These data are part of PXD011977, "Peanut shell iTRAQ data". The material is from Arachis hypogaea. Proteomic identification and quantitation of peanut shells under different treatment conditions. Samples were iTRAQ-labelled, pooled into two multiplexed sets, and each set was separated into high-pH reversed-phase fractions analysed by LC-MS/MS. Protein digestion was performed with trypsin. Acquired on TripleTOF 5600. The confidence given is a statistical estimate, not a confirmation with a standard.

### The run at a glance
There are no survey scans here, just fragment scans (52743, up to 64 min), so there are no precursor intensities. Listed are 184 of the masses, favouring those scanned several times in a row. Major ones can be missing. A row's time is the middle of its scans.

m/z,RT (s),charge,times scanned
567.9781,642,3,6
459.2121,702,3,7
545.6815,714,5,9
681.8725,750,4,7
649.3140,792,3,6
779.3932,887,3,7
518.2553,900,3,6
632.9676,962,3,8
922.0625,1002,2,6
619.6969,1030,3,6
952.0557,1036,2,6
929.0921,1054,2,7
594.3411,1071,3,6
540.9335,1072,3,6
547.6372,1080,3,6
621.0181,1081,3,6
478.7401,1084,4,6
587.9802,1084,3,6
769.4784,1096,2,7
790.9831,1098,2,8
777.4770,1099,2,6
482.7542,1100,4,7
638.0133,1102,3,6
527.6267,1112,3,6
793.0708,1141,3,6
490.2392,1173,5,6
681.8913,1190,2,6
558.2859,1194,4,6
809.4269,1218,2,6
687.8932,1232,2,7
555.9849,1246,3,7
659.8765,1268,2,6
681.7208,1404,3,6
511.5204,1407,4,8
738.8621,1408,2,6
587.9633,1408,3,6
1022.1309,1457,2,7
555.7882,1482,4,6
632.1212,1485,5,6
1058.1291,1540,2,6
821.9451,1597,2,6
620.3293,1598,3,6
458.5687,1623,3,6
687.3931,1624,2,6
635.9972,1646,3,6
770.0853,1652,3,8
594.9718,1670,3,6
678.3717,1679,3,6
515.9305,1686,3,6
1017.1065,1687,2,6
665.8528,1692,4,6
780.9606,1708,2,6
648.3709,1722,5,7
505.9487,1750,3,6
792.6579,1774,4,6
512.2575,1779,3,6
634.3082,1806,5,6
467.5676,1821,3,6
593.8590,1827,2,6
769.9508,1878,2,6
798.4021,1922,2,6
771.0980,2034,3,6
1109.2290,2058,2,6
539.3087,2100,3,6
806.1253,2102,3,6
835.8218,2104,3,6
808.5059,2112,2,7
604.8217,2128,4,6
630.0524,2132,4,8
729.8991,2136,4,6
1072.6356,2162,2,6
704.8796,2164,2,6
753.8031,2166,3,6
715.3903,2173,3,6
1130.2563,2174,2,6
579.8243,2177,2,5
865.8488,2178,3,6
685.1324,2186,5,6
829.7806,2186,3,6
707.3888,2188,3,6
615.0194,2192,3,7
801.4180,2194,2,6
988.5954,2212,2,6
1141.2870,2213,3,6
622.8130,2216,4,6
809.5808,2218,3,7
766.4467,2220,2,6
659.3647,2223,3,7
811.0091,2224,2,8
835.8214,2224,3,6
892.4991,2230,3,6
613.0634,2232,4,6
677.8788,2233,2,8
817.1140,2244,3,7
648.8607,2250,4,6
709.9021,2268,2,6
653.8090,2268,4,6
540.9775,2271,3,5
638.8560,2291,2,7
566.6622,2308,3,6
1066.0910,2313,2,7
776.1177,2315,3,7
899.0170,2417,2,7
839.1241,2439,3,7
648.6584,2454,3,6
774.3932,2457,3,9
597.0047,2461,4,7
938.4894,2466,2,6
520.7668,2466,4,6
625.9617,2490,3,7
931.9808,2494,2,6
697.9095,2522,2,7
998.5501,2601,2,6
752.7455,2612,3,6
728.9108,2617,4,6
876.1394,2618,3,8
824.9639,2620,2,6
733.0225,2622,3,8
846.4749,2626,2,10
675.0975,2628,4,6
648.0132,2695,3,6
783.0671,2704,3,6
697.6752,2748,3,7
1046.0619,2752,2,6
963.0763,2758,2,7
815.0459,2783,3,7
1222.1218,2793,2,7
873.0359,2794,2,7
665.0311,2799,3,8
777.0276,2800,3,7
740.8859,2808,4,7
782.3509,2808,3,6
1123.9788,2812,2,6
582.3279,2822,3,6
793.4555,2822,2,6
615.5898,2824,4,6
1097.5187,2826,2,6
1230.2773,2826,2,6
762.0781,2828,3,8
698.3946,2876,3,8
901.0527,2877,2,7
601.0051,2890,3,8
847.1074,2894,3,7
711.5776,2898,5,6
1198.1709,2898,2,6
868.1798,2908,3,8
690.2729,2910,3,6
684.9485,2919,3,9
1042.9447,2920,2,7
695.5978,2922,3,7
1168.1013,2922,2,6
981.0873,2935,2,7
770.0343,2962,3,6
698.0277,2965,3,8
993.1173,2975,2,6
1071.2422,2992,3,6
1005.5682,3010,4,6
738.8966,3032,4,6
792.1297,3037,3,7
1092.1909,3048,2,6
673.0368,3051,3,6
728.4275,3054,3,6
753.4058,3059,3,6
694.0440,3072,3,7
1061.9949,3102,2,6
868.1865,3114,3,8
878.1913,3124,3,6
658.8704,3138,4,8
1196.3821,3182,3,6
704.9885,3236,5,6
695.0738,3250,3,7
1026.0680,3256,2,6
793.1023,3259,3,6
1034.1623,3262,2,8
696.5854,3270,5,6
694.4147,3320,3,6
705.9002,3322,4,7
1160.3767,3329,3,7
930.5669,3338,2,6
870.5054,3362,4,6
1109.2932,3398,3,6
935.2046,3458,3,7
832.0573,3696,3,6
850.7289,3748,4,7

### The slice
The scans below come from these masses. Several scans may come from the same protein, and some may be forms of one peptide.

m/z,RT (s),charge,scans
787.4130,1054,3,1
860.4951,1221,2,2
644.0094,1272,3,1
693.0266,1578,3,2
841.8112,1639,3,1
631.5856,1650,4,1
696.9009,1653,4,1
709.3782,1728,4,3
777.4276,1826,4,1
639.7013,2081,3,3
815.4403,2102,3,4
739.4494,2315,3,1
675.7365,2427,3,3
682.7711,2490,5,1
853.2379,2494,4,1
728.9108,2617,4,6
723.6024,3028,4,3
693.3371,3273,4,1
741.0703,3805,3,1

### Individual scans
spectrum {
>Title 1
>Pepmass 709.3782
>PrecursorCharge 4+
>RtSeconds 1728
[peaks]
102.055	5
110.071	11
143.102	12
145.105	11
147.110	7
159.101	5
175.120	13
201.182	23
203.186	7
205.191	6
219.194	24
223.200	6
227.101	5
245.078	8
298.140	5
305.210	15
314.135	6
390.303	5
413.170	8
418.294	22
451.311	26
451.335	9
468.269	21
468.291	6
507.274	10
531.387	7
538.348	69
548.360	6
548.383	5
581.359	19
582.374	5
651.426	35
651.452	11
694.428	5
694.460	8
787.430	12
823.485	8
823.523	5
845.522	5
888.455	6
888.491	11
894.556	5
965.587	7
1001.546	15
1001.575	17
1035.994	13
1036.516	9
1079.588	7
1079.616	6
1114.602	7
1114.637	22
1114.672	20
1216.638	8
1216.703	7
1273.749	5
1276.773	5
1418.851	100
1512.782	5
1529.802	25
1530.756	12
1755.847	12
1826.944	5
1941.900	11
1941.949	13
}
Match: (itraq8)-YIIEAANHPTDPEADEILSK(itraq8)
Est. probability: 99%
Alternative assignments: -
Annotation: imm(E) = 102.06; imm(H) = 110.07; int(PEA) = 298.14; intact tag = 305.21; int(PTD) = 314.14; y1 = 451.31; b1 = 468.27; y2 = 538.35; b2 = 581.36; y3 = 651.43; b4 = 823.49; b16^2 = 1035.99; b7 = 1079.62; b11-17 = 1512.78; b11 = 1529.80; b14 = 1826.94; b15 = 1941.95

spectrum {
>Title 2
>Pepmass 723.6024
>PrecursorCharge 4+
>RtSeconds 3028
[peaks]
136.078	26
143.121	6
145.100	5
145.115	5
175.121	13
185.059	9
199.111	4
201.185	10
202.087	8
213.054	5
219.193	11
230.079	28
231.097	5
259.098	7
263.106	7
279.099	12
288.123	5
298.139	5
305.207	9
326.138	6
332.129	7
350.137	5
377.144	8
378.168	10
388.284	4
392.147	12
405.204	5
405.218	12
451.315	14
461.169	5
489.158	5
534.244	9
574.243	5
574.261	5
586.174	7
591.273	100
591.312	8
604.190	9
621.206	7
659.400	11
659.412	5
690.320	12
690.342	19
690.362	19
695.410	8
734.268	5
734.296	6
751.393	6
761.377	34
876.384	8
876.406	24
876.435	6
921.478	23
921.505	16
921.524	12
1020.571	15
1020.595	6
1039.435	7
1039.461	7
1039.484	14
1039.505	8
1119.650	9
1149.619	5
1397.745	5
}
Match: DNFEDLPEK(itraq8)FDVVYDAVGETER
Est. probability: 99%
Alternative assignments: -
Annotation: imm(Y) = 136.08; y1 = 175.12; b2-17 = 213.05; b2 = 230.08; int(ET) = 231.10; int(YD) = 279.10; int(YDA) = 350.14; b3 = 377.14; int(FED) = 392.15; y3 = 405.20; b4-17 = 489.16; y4 = 534.24; y5-17 = 574.24; y5 = 591.27; b5-17 = 604.19; b5 = 621.21; int(PEK(itraq8)) = 659.40; y6 = 690.34; b6 = 734.30; y7 = 761.38; y8 = 876.41; y9 = 1039.46

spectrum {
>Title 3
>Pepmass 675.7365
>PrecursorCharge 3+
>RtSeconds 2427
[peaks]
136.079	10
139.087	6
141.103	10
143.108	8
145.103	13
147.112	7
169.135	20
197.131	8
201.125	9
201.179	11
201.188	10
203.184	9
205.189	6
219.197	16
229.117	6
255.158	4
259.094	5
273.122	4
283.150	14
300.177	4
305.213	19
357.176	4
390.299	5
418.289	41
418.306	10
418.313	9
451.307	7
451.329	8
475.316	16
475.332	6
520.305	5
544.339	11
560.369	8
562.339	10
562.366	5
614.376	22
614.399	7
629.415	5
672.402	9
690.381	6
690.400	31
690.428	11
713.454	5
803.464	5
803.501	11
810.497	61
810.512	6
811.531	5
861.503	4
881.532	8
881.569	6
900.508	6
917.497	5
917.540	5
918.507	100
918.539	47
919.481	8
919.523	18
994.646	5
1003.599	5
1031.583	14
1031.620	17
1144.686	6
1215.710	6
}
Match: (itraq8)-LGSQLDILAPVK(itraq8)Y
Est. probability: 99%
Alternative assignments: -
Annotation: imm(Y) = 136.08; int(LD) = 229.12; int(QLD) = 357.18; a1 = 390.30; b1 = 418.29; b2 = 475.32; b3-18 = 544.34; b3 = 562.34; y2 = 614.38; b4-18 = 672.40; b4 = 690.40; y3 = 713.45; b5 = 803.50; y4 = 810.50; y5 = 881.53; b6-18 = 900.51; b6 = 918.51; a7 = 1003.60; b7 = 1031.62; b8 = 1144.69; b9 = 1215.71

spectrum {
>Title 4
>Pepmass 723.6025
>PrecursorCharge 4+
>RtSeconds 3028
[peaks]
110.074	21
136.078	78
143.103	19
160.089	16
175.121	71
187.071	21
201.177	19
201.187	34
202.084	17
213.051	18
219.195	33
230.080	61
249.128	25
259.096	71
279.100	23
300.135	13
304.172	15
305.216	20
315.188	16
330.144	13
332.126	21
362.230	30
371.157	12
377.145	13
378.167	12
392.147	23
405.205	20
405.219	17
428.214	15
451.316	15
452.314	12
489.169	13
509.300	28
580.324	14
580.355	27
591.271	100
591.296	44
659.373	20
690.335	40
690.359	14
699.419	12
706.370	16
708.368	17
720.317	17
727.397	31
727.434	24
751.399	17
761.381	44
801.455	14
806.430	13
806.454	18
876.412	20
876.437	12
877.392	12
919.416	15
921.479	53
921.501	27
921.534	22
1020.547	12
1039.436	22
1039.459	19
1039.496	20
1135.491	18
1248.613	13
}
Same precursor as scan 2 and at about the same time. Recurring here: that scan's b3, y1, y3, y5, y6, y7, y8 and y9.
Match: DNFEDLPEK(itraq8)FDVVYDAVGETER
Est. probability: 90%
Alternative assignments: -
Annotation: imm(Y) = 136.08; y1 = 175.12; a2 = 202.08; b2-17 = 213.05; b2 = 230.08; b3 = 377.15; int(VYD) = 378.17; int(FED) = 392.15; y3 = 405.21; b4-17 = 489.17; y5 = 591.27; y6 = 690.34; y7 = 761.38; y8 = 876.41; int(PEK(itraq8)FD) = 921.50; y9 = 1039.46

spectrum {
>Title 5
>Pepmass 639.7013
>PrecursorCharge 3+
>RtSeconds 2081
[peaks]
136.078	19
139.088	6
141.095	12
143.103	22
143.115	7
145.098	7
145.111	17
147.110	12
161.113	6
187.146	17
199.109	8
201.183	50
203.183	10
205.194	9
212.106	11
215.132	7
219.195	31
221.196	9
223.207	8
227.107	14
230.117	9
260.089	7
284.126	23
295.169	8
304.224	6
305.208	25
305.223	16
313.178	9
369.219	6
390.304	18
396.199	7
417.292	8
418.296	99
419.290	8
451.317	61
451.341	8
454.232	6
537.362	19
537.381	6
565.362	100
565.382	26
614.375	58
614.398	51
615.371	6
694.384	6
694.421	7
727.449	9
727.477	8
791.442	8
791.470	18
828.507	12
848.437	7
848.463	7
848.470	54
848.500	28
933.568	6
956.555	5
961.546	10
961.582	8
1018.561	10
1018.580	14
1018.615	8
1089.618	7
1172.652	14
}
Match: (itraq8)-IFPEGLGATIYK(itraq8)
Est. probability: 99%
Alternative assignments: -
Annotation: imm(Y) = 136.08; a1 = 390.30; b1 = 418.30; y1 = 451.32; a2 = 537.36; b2 = 565.36; y2 = 614.38; y3 = 727.48; b4 = 791.47; y4 = 828.51; b5 = 848.47; a6 = 933.57; y6 = 956.56; b6 = 961.58; b7 = 1018.58; b8 = 1089.62; b9-18 = 1172.65

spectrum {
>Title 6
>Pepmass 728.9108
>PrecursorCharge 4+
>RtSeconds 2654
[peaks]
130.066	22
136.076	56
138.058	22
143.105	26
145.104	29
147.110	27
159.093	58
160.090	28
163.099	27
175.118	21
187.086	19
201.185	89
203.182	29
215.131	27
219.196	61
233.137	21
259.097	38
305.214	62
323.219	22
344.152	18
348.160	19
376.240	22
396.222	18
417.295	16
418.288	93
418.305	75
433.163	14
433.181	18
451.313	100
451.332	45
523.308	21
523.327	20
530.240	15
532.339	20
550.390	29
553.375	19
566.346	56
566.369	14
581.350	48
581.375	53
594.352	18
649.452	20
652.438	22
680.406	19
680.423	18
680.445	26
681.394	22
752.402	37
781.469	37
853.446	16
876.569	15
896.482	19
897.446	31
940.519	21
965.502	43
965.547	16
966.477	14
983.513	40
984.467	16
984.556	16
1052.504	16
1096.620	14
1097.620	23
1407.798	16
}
Match: (itraq8)-AFASTDSPLPTIPGYDVAGVVVK(itraq8)
Est. probability: 90%
Alternative assignments: -
Annotation: imm(Y) = 136.08; intact tag = 305.21; y1 = 451.31; b2 = 523.33; y2 = 550.39; a3 = 566.37; b3 = 594.35; y3 = 649.45; b4 = 681.39; y6 = 876.57; b6 = 897.45; b7-18 = 966.48; y11 = 1407.80

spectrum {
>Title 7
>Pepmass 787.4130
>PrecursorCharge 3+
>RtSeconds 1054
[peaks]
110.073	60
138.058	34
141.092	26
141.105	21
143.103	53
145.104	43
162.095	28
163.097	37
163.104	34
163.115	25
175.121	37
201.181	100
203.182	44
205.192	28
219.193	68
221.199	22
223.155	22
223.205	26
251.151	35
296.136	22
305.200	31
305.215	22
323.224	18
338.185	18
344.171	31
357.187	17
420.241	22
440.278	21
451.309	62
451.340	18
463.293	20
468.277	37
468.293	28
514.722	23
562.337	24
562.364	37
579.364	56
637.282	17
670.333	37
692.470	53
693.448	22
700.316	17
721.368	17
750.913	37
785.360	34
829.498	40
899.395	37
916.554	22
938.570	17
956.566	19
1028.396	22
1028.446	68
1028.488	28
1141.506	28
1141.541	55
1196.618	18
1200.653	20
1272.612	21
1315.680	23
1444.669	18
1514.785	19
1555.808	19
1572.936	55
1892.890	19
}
Match: (itraq8)-YSDDNELMTASHLQK(itraq8)
Est. probability: 99%
Alternative assignments: -
Annotation: imm(H) = 110.07; int(ASH) = 296.14; intact tag = 305.22; int(SHL) = 338.19; a1 = 440.28; b1 = 468.28; b3 = 670.33; y3 = 692.47; b4 = 785.36; b5 = 899.40; y5 = 916.55; b6 = 1028.45; b7 = 1141.54; b10 = 1444.67; b14-17 = 1892.89

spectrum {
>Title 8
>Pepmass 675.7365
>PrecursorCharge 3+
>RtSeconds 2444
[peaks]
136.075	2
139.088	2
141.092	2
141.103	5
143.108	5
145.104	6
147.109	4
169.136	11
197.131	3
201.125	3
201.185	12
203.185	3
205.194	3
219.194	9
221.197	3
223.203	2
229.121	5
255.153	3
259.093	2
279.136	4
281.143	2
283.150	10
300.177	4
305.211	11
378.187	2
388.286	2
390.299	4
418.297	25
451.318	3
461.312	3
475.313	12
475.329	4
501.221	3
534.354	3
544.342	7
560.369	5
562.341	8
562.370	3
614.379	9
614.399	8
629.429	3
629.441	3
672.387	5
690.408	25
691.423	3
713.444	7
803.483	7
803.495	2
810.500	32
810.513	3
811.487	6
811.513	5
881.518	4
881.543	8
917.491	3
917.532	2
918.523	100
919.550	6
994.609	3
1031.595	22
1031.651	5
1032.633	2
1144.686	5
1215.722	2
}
Same precursor as scan 3 and at about the same time. Recurring here: that scan's b5, b6, b8, b9, y2, y3, y4 and y5.
Match: (itraq8)-LGSQLDILAPVK(itraq8)Y
Est. probability: 99%
Alternative assignments: -
Annotation: imm(Y) = 136.08; intact tag = 305.21; a1 = 390.30; b1 = 418.30; b2 = 475.31; a3 = 534.35; b3-18 = 544.34; b3 = 562.34; y2 = 614.38; int(PVK(itraq8)) = 629.43; b4-18 = 672.39; b4 = 690.41; y3 = 713.44; b5 = 803.50; y4 = 810.50; y5 = 881.54; b6 = 918.52; y6 = 994.61; b7 = 1031.60; b8 = 1144.69; b9 = 1215.72

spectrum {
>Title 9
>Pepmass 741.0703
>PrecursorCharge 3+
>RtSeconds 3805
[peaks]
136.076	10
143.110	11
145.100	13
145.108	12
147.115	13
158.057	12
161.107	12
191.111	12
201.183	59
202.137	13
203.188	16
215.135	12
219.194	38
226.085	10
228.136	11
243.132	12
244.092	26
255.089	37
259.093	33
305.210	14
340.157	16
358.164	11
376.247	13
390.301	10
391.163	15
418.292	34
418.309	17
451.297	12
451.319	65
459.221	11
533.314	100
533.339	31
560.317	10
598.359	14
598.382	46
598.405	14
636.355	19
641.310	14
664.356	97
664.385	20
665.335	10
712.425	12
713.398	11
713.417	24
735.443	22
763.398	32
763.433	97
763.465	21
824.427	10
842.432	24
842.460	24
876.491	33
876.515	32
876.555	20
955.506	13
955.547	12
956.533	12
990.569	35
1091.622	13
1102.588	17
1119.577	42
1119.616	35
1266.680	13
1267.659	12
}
Match: (itraq8)-IDMVLNEFLEDFK(itraq8)
Est. probability: 99%
Alternative assignments: -
Annotation: int(LN) = 228.14; int(LE) = 243.13; int(NE) = 244.09; int(LED) = 358.16; a1 = 390.30; int(NEF) = 391.16; b1 = 418.29; y1 = 451.32; b2 = 533.31; y2 = 598.38; b3 = 664.36; y3 = 713.42; a4 = 735.44; b4 = 763.43; y4 = 842.46; b5 = 876.52; y5 = 955.55; b6 = 990.57; y6 = 1102.59; b7 = 1119.62; b8 = 1266.68

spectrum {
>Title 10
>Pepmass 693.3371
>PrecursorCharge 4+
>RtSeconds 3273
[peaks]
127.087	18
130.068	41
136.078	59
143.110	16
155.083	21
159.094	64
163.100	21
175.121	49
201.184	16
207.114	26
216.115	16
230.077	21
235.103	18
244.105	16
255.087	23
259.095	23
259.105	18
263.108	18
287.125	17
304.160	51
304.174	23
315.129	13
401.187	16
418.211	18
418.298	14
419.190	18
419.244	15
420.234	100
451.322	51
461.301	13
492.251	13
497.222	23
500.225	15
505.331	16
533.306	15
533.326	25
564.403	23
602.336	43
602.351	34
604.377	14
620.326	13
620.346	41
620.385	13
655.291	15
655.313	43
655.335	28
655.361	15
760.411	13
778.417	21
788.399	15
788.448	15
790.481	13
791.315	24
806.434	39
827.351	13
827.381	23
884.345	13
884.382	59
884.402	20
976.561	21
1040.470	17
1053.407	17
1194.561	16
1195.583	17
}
Match: (itraq8)-DLSWLGLGWDEGPGVGGDYGPYR
Est. probability: 99%
Alternative assignments: -
Annotation: imm(Y) = 136.08; imm(W) = 159.09; y1 = 175.12; int(GGD) = 230.08; y3-17 = 418.21; b1 = 420.23; y4 = 492.25; a2 = 505.33; b2 = 533.33; b3-18 = 602.35; b3 = 620.35; y5 = 655.31; b4 = 806.43; y7 = 827.38; y8 = 884.38; y10 = 1040.47; y12 = 1194.56

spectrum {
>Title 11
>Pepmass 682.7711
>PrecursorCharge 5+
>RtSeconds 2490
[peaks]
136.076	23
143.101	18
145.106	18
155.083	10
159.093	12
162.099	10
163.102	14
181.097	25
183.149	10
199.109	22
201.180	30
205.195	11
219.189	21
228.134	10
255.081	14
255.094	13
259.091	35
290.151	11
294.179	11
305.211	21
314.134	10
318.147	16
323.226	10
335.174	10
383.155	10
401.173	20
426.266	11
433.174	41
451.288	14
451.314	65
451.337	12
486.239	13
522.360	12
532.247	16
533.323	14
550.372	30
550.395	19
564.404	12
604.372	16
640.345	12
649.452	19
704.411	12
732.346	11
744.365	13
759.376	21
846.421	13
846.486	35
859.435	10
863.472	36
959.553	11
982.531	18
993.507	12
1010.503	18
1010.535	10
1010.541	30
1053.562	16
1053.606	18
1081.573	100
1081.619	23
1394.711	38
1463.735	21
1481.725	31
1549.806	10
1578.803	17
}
Match: (itraq8)-RMEAAFAPTDSPLPTIPGYDVAGVVVK(itraq8)
Est. probability: 90%
Alternative assignments: -
Annotation: imm(Y) = 136.08; int(VAG) = 228.13; int(AAF) = 290.15; intact tag = 305.21; int(PTD) = 314.13; int(PGY) = 318.15; int(PGYD) = 433.17; y1 = 451.31; y2 = 550.40; b9^2 = 640.35; y3 = 649.45; y11^2 = 704.41; b5 = 863.47; b6-17 = 993.51; b6 = 1010.54; b7 = 1081.57; b10 = 1394.71; b11-18 = 1463.74; b11 = 1481.73; b12 = 1578.80

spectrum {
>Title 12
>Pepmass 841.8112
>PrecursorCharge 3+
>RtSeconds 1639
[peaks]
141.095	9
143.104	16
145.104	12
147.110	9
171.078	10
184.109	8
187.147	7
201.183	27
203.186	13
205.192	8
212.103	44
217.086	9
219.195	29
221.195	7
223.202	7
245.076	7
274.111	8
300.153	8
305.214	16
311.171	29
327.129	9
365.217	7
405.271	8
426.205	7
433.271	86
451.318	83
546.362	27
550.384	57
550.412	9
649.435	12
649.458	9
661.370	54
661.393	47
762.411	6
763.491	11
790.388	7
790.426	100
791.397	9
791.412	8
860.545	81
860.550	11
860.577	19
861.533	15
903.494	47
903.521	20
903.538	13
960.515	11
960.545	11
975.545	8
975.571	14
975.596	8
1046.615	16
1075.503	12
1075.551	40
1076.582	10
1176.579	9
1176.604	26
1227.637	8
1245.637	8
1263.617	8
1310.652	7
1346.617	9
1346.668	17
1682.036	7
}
Match: (itraq8)-QLDELGDTSTLADPNVVK(itraq8)
Est. probability: 99%
Alternative assignments: -
Annotation: int(PN-28) = 184.11; int(PN) = 212.10; int(DE) = 245.08; int(ELG) = 300.15; intact tag = 305.21; int(PNV) = 311.17; int(DPN) = 327.13; a1 = 405.27; b1 = 433.27; y1 = 451.32; b2 = 546.36; y2 = 550.38; y3 = 649.46; b3 = 661.39; y4 = 763.49; b4 = 790.43; y5 = 860.55; b5 = 903.52; b6 = 960.55; y6 = 975.57; y7 = 1046.62; b7 = 1075.55; b8 = 1176.60; b9-18 = 1245.64; b9 = 1263.62; b10-18 = 1346.67

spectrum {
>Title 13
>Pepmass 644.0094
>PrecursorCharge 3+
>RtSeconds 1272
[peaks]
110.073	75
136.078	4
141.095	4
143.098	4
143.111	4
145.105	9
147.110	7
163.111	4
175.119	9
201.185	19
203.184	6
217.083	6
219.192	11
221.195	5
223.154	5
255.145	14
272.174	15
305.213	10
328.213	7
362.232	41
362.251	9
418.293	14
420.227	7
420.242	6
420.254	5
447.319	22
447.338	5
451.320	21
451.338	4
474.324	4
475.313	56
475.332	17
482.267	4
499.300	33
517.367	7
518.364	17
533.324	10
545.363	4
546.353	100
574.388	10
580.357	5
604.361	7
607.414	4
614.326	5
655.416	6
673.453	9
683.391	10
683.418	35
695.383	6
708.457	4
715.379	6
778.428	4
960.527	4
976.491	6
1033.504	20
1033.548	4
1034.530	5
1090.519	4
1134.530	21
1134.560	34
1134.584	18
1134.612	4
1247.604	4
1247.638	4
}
Match: (itraq8)-GIAHITGGGFTDNIPR
Est. probability: 99%
Alternative assignments: -
Annotation: imm(H) = 110.07; y1 = 175.12; int(TD) = 217.08; y2-17 = 255.15; y2 = 272.17; intact tag = 305.21; b1 = 362.23; a2 = 447.32; b2 = 475.31; y4-17 = 482.27; y4 = 499.30; a3 = 518.36; b3 = 546.35; y5 = 614.33; a4 = 655.42; b4 = 683.42; y6 = 715.38; y9 = 976.49; y10 = 1033.50; y11 = 1134.56; y12 = 1247.64

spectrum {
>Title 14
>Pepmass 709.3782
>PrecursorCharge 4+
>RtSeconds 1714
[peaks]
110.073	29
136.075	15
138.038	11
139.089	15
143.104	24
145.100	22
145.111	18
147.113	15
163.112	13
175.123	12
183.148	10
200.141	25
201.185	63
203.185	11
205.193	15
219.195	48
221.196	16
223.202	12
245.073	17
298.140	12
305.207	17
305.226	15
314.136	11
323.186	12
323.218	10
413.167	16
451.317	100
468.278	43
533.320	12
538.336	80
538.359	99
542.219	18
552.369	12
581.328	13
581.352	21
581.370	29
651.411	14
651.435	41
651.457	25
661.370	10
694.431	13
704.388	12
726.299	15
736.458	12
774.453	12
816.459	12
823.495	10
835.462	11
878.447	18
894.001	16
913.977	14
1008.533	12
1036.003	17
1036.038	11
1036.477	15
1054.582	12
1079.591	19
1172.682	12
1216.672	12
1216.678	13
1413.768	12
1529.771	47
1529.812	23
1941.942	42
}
The same precursor as scan 1 and at about the same time. The peaks in common include scan 1's b4, b7, b11, b15, b16^2, y1, y2 and y3.
Match: (itraq8)-YIIEAANHPTDPEADEILSK(itraq8)
Est. probability: 99%
Alternative assignments: -
Annotation: imm(H) = 110.07; imm(Y) = 136.08; int(PEA) = 298.14; int(PTD) = 314.14; int(DPEA) = 413.17; y1 = 451.32; b1 = 468.28; y2 = 538.36; b2 = 581.35; y3 = 651.44; b3 = 694.43; b4 = 823.50; b13^2 = 878.45; b14^2 = 913.98; b16^2 = 1036.00; b7 = 1079.59; b8 = 1216.67; b11 = 1529.77; b15 = 1941.94

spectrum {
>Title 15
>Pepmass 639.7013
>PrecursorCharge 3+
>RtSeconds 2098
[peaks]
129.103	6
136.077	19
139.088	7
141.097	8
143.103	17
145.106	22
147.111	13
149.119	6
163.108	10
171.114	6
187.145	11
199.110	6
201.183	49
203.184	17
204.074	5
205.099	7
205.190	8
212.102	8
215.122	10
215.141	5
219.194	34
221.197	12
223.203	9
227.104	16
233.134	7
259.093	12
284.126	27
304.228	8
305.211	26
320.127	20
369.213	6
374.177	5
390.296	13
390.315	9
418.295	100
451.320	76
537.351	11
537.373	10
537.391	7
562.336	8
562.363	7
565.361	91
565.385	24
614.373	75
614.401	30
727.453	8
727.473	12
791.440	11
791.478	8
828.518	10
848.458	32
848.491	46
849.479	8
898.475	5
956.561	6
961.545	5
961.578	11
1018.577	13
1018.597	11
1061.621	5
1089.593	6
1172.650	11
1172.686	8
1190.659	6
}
The same precursor as scan 5 and at about the same time. Recurring here: scan 5's b2, b6, b7, y1, y2, y3, y4 and y6.
Match: (itraq8)-IFPEGLGATIYK(itraq8)
Est. probability: 99%
Alternative assignments: -
Annotation: imm(Y) = 136.08; int(GL) = 171.11; int(TI-28) = 187.15; int(PE-28) = 199.11; int(TI) = 215.14; int(PE) = 227.10; int(PEG) = 284.13; a1 = 390.30; b1 = 418.30; y1 = 451.32; a2 = 537.37; b2 = 565.36; y2 = 614.37; y3 = 727.47; y4 = 828.52; b5 = 848.49; y6 = 956.56; b6 = 961.58; b7 = 1018.60; b9-18 = 1172.65; b9 = 1190.66

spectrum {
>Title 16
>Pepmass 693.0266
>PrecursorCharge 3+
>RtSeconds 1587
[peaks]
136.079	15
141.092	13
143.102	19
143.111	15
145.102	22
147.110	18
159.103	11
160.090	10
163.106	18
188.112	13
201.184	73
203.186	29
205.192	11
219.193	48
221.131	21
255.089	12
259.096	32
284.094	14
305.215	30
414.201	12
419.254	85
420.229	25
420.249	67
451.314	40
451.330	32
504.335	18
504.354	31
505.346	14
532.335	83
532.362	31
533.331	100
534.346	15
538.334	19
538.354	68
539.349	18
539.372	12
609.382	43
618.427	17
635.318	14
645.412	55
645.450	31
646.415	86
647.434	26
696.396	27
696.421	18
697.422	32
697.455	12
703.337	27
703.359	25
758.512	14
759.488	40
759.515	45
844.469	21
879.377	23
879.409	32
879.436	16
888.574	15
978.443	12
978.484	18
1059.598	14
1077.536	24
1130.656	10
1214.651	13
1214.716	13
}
Match: (itraq8)-SQDEDVVIALGSNVGNR
Est. probability: 30%
Alternative assignments: -
Annotation: intact tag = 305.22; b3 = 635.32; y7 = 703.36; b5 = 879.41; b6 = 978.48; b7 = 1077.54

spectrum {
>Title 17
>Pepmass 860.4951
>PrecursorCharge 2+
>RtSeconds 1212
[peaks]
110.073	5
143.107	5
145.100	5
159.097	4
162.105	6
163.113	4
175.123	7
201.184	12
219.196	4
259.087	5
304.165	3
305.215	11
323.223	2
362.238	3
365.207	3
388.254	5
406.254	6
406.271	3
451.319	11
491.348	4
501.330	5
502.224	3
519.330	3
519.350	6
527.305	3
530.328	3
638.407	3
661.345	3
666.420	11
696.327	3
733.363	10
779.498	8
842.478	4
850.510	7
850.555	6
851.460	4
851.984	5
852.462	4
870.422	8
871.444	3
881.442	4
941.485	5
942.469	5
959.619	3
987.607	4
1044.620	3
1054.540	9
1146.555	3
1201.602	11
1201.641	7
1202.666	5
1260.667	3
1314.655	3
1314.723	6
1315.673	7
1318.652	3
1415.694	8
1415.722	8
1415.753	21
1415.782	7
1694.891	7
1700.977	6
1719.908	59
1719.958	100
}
Match: (itraq8)-TIFIAHGPQFER
Est. probability: 99%
Alternative assignments: -
Annotation: imm(H) = 110.07; y2 = 304.17; intact tag = 305.22; b1 = 406.25; a2 = 491.35; b2-18 = 501.33; b2 = 519.35; a3 = 638.41; b3 = 666.42; y6 = 733.36; b4 = 779.50; parent-18^2 = 851.46; y7 = 870.42; b6 = 987.61; b7 = 1044.62; y9 = 1054.54; y10 = 1201.60; parent = 1719.96

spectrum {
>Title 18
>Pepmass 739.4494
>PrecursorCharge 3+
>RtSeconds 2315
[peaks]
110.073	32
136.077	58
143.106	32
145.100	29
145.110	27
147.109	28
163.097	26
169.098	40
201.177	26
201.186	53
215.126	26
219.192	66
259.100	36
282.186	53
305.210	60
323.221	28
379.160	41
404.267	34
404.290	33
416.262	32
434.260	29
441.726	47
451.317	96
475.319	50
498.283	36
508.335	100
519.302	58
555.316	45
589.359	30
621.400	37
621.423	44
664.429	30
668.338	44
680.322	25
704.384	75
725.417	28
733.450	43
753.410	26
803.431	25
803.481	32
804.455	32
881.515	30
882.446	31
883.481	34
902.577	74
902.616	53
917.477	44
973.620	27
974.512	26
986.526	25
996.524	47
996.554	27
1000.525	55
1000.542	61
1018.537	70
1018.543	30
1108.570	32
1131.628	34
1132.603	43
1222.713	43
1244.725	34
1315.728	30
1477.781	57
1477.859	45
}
Match: (itraq8)-DVPHEILLIFPGQK(itraq8) selected as M+2
Est. probability: 45%
Alternative assignments: -
Annotation: imm(H) = 110.07; intact tag = 305.21; b5^2 = 441.73; y1 = 451.32; b6^2 = 498.28; b2 = 519.30; a4 = 725.42; y4 = 733.45; b4 = 753.41; b5 = 882.45

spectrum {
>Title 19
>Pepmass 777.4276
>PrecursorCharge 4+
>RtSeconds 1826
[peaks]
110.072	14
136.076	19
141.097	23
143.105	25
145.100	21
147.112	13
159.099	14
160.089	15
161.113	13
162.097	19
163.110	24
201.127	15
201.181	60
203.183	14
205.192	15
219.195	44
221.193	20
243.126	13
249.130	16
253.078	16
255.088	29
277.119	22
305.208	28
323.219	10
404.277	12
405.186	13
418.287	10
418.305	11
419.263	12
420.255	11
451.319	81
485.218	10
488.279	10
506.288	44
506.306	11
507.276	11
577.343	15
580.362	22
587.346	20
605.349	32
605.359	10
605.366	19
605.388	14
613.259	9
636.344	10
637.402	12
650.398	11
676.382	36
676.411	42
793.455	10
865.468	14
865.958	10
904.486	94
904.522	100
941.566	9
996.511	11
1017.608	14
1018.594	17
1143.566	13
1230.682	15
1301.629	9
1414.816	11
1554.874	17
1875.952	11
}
Match: (itraq8)-NSVALDIVNFGEEDEGK(itraq8)TEK(itraq8)
Est. probability: 99%
Alternative assignments: -
Annotation: b1 = 419.26; y1 = 451.32; b2-18 = 488.28; b2 = 506.29; y2 = 580.36; b3-18 = 587.35; b3 = 605.36; y6^2 = 650.40; b4 = 676.38; y10^2 = 865.47; b6 = 904.52; b7 = 1017.61; b9 = 1230.68; y7 = 1414.82

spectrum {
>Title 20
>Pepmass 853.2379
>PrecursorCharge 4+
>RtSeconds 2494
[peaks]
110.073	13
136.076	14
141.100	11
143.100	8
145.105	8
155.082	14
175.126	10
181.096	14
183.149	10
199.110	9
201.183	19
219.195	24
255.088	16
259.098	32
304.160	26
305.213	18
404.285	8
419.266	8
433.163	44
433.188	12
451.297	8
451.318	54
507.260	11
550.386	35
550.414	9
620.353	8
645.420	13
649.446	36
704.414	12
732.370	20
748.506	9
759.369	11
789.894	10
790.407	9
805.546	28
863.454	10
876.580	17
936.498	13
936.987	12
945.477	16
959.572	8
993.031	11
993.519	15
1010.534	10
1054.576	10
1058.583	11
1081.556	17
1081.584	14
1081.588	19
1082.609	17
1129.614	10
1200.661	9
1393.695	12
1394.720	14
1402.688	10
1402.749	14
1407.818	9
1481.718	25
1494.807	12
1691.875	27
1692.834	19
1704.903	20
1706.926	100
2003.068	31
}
Same neutral mass as scan 11, in a different charge state and at about the same time. The peaks in common include that scan's b6, b7, b10, b11, y1, y2, y3 and y11^2.
Match: (itraq8)-RMEAAFAPTDSPLPTIPGYDVAGVVVK(itraq8)
Est. probability: 99%
Alternative assignments: -
Annotation: imm(Y) = 136.08; intact tag = 305.21; y1 = 451.32; y2 = 550.39; y3 = 649.45; y11^2 = 704.41; b11-18^2 = 732.37; b12^2 = 789.89; y5 = 805.55; y6 = 876.58; b15-18^2 = 936.50; b15-17^2 = 936.99; b15^2 = 945.48; b16-18^2 = 993.03; b6-17 = 993.52; b6 = 1010.53; b7 = 1081.58; y21^2 = 1200.66; b10 = 1394.72; y11 = 1407.82; b11 = 1481.72; b13 = 1691.88; b16 = 2003.07

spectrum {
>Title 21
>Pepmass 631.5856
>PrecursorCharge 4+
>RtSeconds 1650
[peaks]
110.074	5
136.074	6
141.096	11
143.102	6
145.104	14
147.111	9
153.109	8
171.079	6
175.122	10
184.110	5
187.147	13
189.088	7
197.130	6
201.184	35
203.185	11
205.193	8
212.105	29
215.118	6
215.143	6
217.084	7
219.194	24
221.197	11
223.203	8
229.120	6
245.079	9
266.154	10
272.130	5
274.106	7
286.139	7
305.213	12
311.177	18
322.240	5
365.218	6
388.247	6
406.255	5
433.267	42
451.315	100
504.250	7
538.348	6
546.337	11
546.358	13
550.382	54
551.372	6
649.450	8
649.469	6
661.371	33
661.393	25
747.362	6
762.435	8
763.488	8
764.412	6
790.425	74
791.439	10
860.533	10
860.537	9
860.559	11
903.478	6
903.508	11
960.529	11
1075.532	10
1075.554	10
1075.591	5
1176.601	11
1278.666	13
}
The same neutral mass as scan 12, at another charge and at about the same time. The peaks in common include scan 12's b6, b7, b8, y1, y2, y3, y4 and y5.
Match: (itraq8)-QLDELGDTSTLADPNVVK(itraq8)
Est. probability: 99%
Alternative assignments: -
Annotation: int(TS) = 189.09; int(LGD) = 286.14; intact tag = 305.21; b1 = 433.27; y1 = 451.32; b2 = 546.36; y2 = 550.38; y3 = 649.45; b3 = 661.39; y4 = 763.49; b4 = 790.43; y5 = 860.56; b5 = 903.51; b6 = 960.53; b7 = 1075.55; b8 = 1176.60

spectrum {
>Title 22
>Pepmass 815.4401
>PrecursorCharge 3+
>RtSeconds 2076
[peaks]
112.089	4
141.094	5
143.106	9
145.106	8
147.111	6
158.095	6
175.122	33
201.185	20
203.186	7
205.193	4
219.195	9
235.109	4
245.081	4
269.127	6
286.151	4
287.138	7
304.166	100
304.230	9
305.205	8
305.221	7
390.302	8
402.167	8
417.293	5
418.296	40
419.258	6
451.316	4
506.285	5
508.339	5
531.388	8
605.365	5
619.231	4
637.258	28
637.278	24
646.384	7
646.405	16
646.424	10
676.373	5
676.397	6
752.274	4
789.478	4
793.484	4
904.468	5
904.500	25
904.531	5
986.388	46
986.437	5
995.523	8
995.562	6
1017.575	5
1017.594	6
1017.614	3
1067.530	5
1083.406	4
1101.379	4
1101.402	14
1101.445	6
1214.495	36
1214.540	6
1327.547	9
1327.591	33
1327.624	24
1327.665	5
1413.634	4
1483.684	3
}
Against scan 19, this peptide measures about 662.38 Da lighter. The peaks in common include that scan's b1, b2, b3, b4, b7 and y1.
Match: (itraq8)-NSVALDIVNFGEEDEGK(itraq8)
Est. probability: 90%
Alternative assignments: -
Annotation: b1 = 419.26; y1 = 451.32; b2 = 506.29; y2 = 508.34; b3 = 605.37; b4 = 676.40; b5 = 789.48; b6 = 904.50; b7 = 1017.59; y7 = 1067.53

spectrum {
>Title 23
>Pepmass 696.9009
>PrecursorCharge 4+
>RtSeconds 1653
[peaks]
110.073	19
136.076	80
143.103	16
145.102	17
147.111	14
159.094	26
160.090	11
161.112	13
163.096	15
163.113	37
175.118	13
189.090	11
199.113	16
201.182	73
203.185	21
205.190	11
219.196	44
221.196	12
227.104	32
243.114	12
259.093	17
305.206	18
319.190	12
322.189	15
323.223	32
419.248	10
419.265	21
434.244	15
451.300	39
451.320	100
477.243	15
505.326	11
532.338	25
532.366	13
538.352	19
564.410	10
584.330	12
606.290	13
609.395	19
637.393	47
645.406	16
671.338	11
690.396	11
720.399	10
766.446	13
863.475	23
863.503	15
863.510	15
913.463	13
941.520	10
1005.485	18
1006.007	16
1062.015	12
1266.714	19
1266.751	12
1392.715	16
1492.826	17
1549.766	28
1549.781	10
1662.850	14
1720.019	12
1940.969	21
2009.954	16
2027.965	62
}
Match: (itraq8)-RLDHAVGNVPELAPAVNYLK(itraq8)
Est. probability: 90%
Alternative assignments: -
Annotation: imm(H) = 110.07; imm(Y) = 136.08; y1 = 451.32; y2 = 564.41; b8^2 = 584.33; b9 = 1266.71; b11 = 1492.83

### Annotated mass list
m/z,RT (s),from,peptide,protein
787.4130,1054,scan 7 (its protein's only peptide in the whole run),(itraq8)-YSDDNELMTASHLQK(itraq8),Phosphoinositide phospholipase C (A0A444YDD7) (rests on one peptide)
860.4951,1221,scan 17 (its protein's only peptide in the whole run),(itraq8)-TIFIAHGPQFER,Uncharacterized protein (A0A445D3G2) (rests on one peptide)
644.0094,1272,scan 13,(itraq8)-GIAHITGGGFTDNIPR,phosphoribosylformylglycinamidine cyclo-ligase (A0A444ZXS9)
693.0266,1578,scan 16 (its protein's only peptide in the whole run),(itraq8)-SQDEDVVIALGSNVGNR (only a guess),"Pterin-binding domain-containing protein (A0A445CI71), if the peptide is right (rests on one peptide)"
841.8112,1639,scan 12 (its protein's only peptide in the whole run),(itraq8)-QLDELGDTSTLADPNVVK(itraq8),acetate--CoA ligase (A0A445CT72) (rests on one peptide)
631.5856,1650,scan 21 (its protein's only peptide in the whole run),(itraq8)-QLDELGDTSTLADPNVVK(itraq8),acetate--CoA ligase (A0A445CT72) (rests on one peptide)
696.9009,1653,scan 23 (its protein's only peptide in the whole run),(itraq8)-RLDHAVGNVPELAPAVNYLK(itraq8),4-hydroxyphenylpyruvate dioxygenase (A0A444YES3) (rests on one peptide)
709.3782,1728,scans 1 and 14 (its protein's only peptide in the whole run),(itraq8)-YIIEAANHPTDPEADEILSK(itraq8),Glutamate dehydrogenase (A0A445ARZ8) (rests on one peptide)
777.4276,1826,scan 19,(itraq8)-NSVALDIVNFGEEDEGK(itraq8)TEK(itraq8),26S proteasome non-ATPase regulatory subunit 4 homolog (A0A445EUE2)
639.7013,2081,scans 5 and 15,(itraq8)-IFPEGLGATIYK(itraq8),phosphoribosylformylglycinamidine cyclo-ligase (A0A444ZXS9)
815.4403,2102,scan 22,(itraq8)-NSVALDIVNFGEEDEGK(itraq8),26S proteasome non-ATPase regulatory subunit 4 homolog (A0A445EUE2)
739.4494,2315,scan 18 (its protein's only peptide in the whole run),(itraq8)-DVPHEILLIFPGQK(itraq8) selected as M+2 (only a guess),"Glucose-6-phosphate 1-dehydrogenase (A0A445AD74), if the peptide is right (rests on one peptide)"
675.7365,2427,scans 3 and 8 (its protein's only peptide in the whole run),(itraq8)-LGSQLDILAPVK(itraq8)Y,60S ribosomal protein (A0A445E9P2) (rests on one peptide)
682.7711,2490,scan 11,(itraq8)-RMEAAFAPTDSPLPTIPGYDVAGVVVK(itraq8),Enoyl reductase (ER) domain-containing protein (A0A445CUR8)
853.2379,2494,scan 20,(itraq8)-RMEAAFAPTDSPLPTIPGYDVAGVVVK(itraq8),Enoyl reductase (ER) domain-containing protein (A0A445CUR8)
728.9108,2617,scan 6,(itraq8)-AFASTDSPLPTIPGYDVAGVVVK(itraq8),a variant or close relative of Enoyl reductase (ER) domain-containing protein (A0A445CUR8)
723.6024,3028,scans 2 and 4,DNFEDLPEK(itraq8)FDVVYDAVGETER,Enoyl reductase (ER) domain-containing protein (A0A445CUR8)
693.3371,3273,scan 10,(itraq8)-DLSWLGLGWDEGPGVGGDYGPYR,"Glutamate--tRNA ligase, chloroplastic/mitochondrial (A0A444XEB9)"
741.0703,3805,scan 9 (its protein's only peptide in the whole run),(itraq8)-IDMVLNEFLEDFK(itraq8),(+)-neomenthol dehydrogenase (A0A445EH43) (rests on one peptide)

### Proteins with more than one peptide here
- Scans 2, 4, 6, 11 and 20: 3 peptides of Enoyl reductase (ER) domain-containing protein (Ahy_A06g029967, A0A445CUR8) or of its close relatives.
- Scans 5, 13 and 15: 2 peptides of phosphoribosylformylglycinamidine cyclo-ligase (Ahy_B03g063715, A0A444ZXS9). These scans cover residues 309-336 of its 406 residues.
- Scans 19 and 22: 2 peptides of 26S proteasome non-ATPase regulatory subunit 4 homolog (Ahy_A01g003961, A0A445EUE2). These scans cover residues 135-154 of its 406 residues.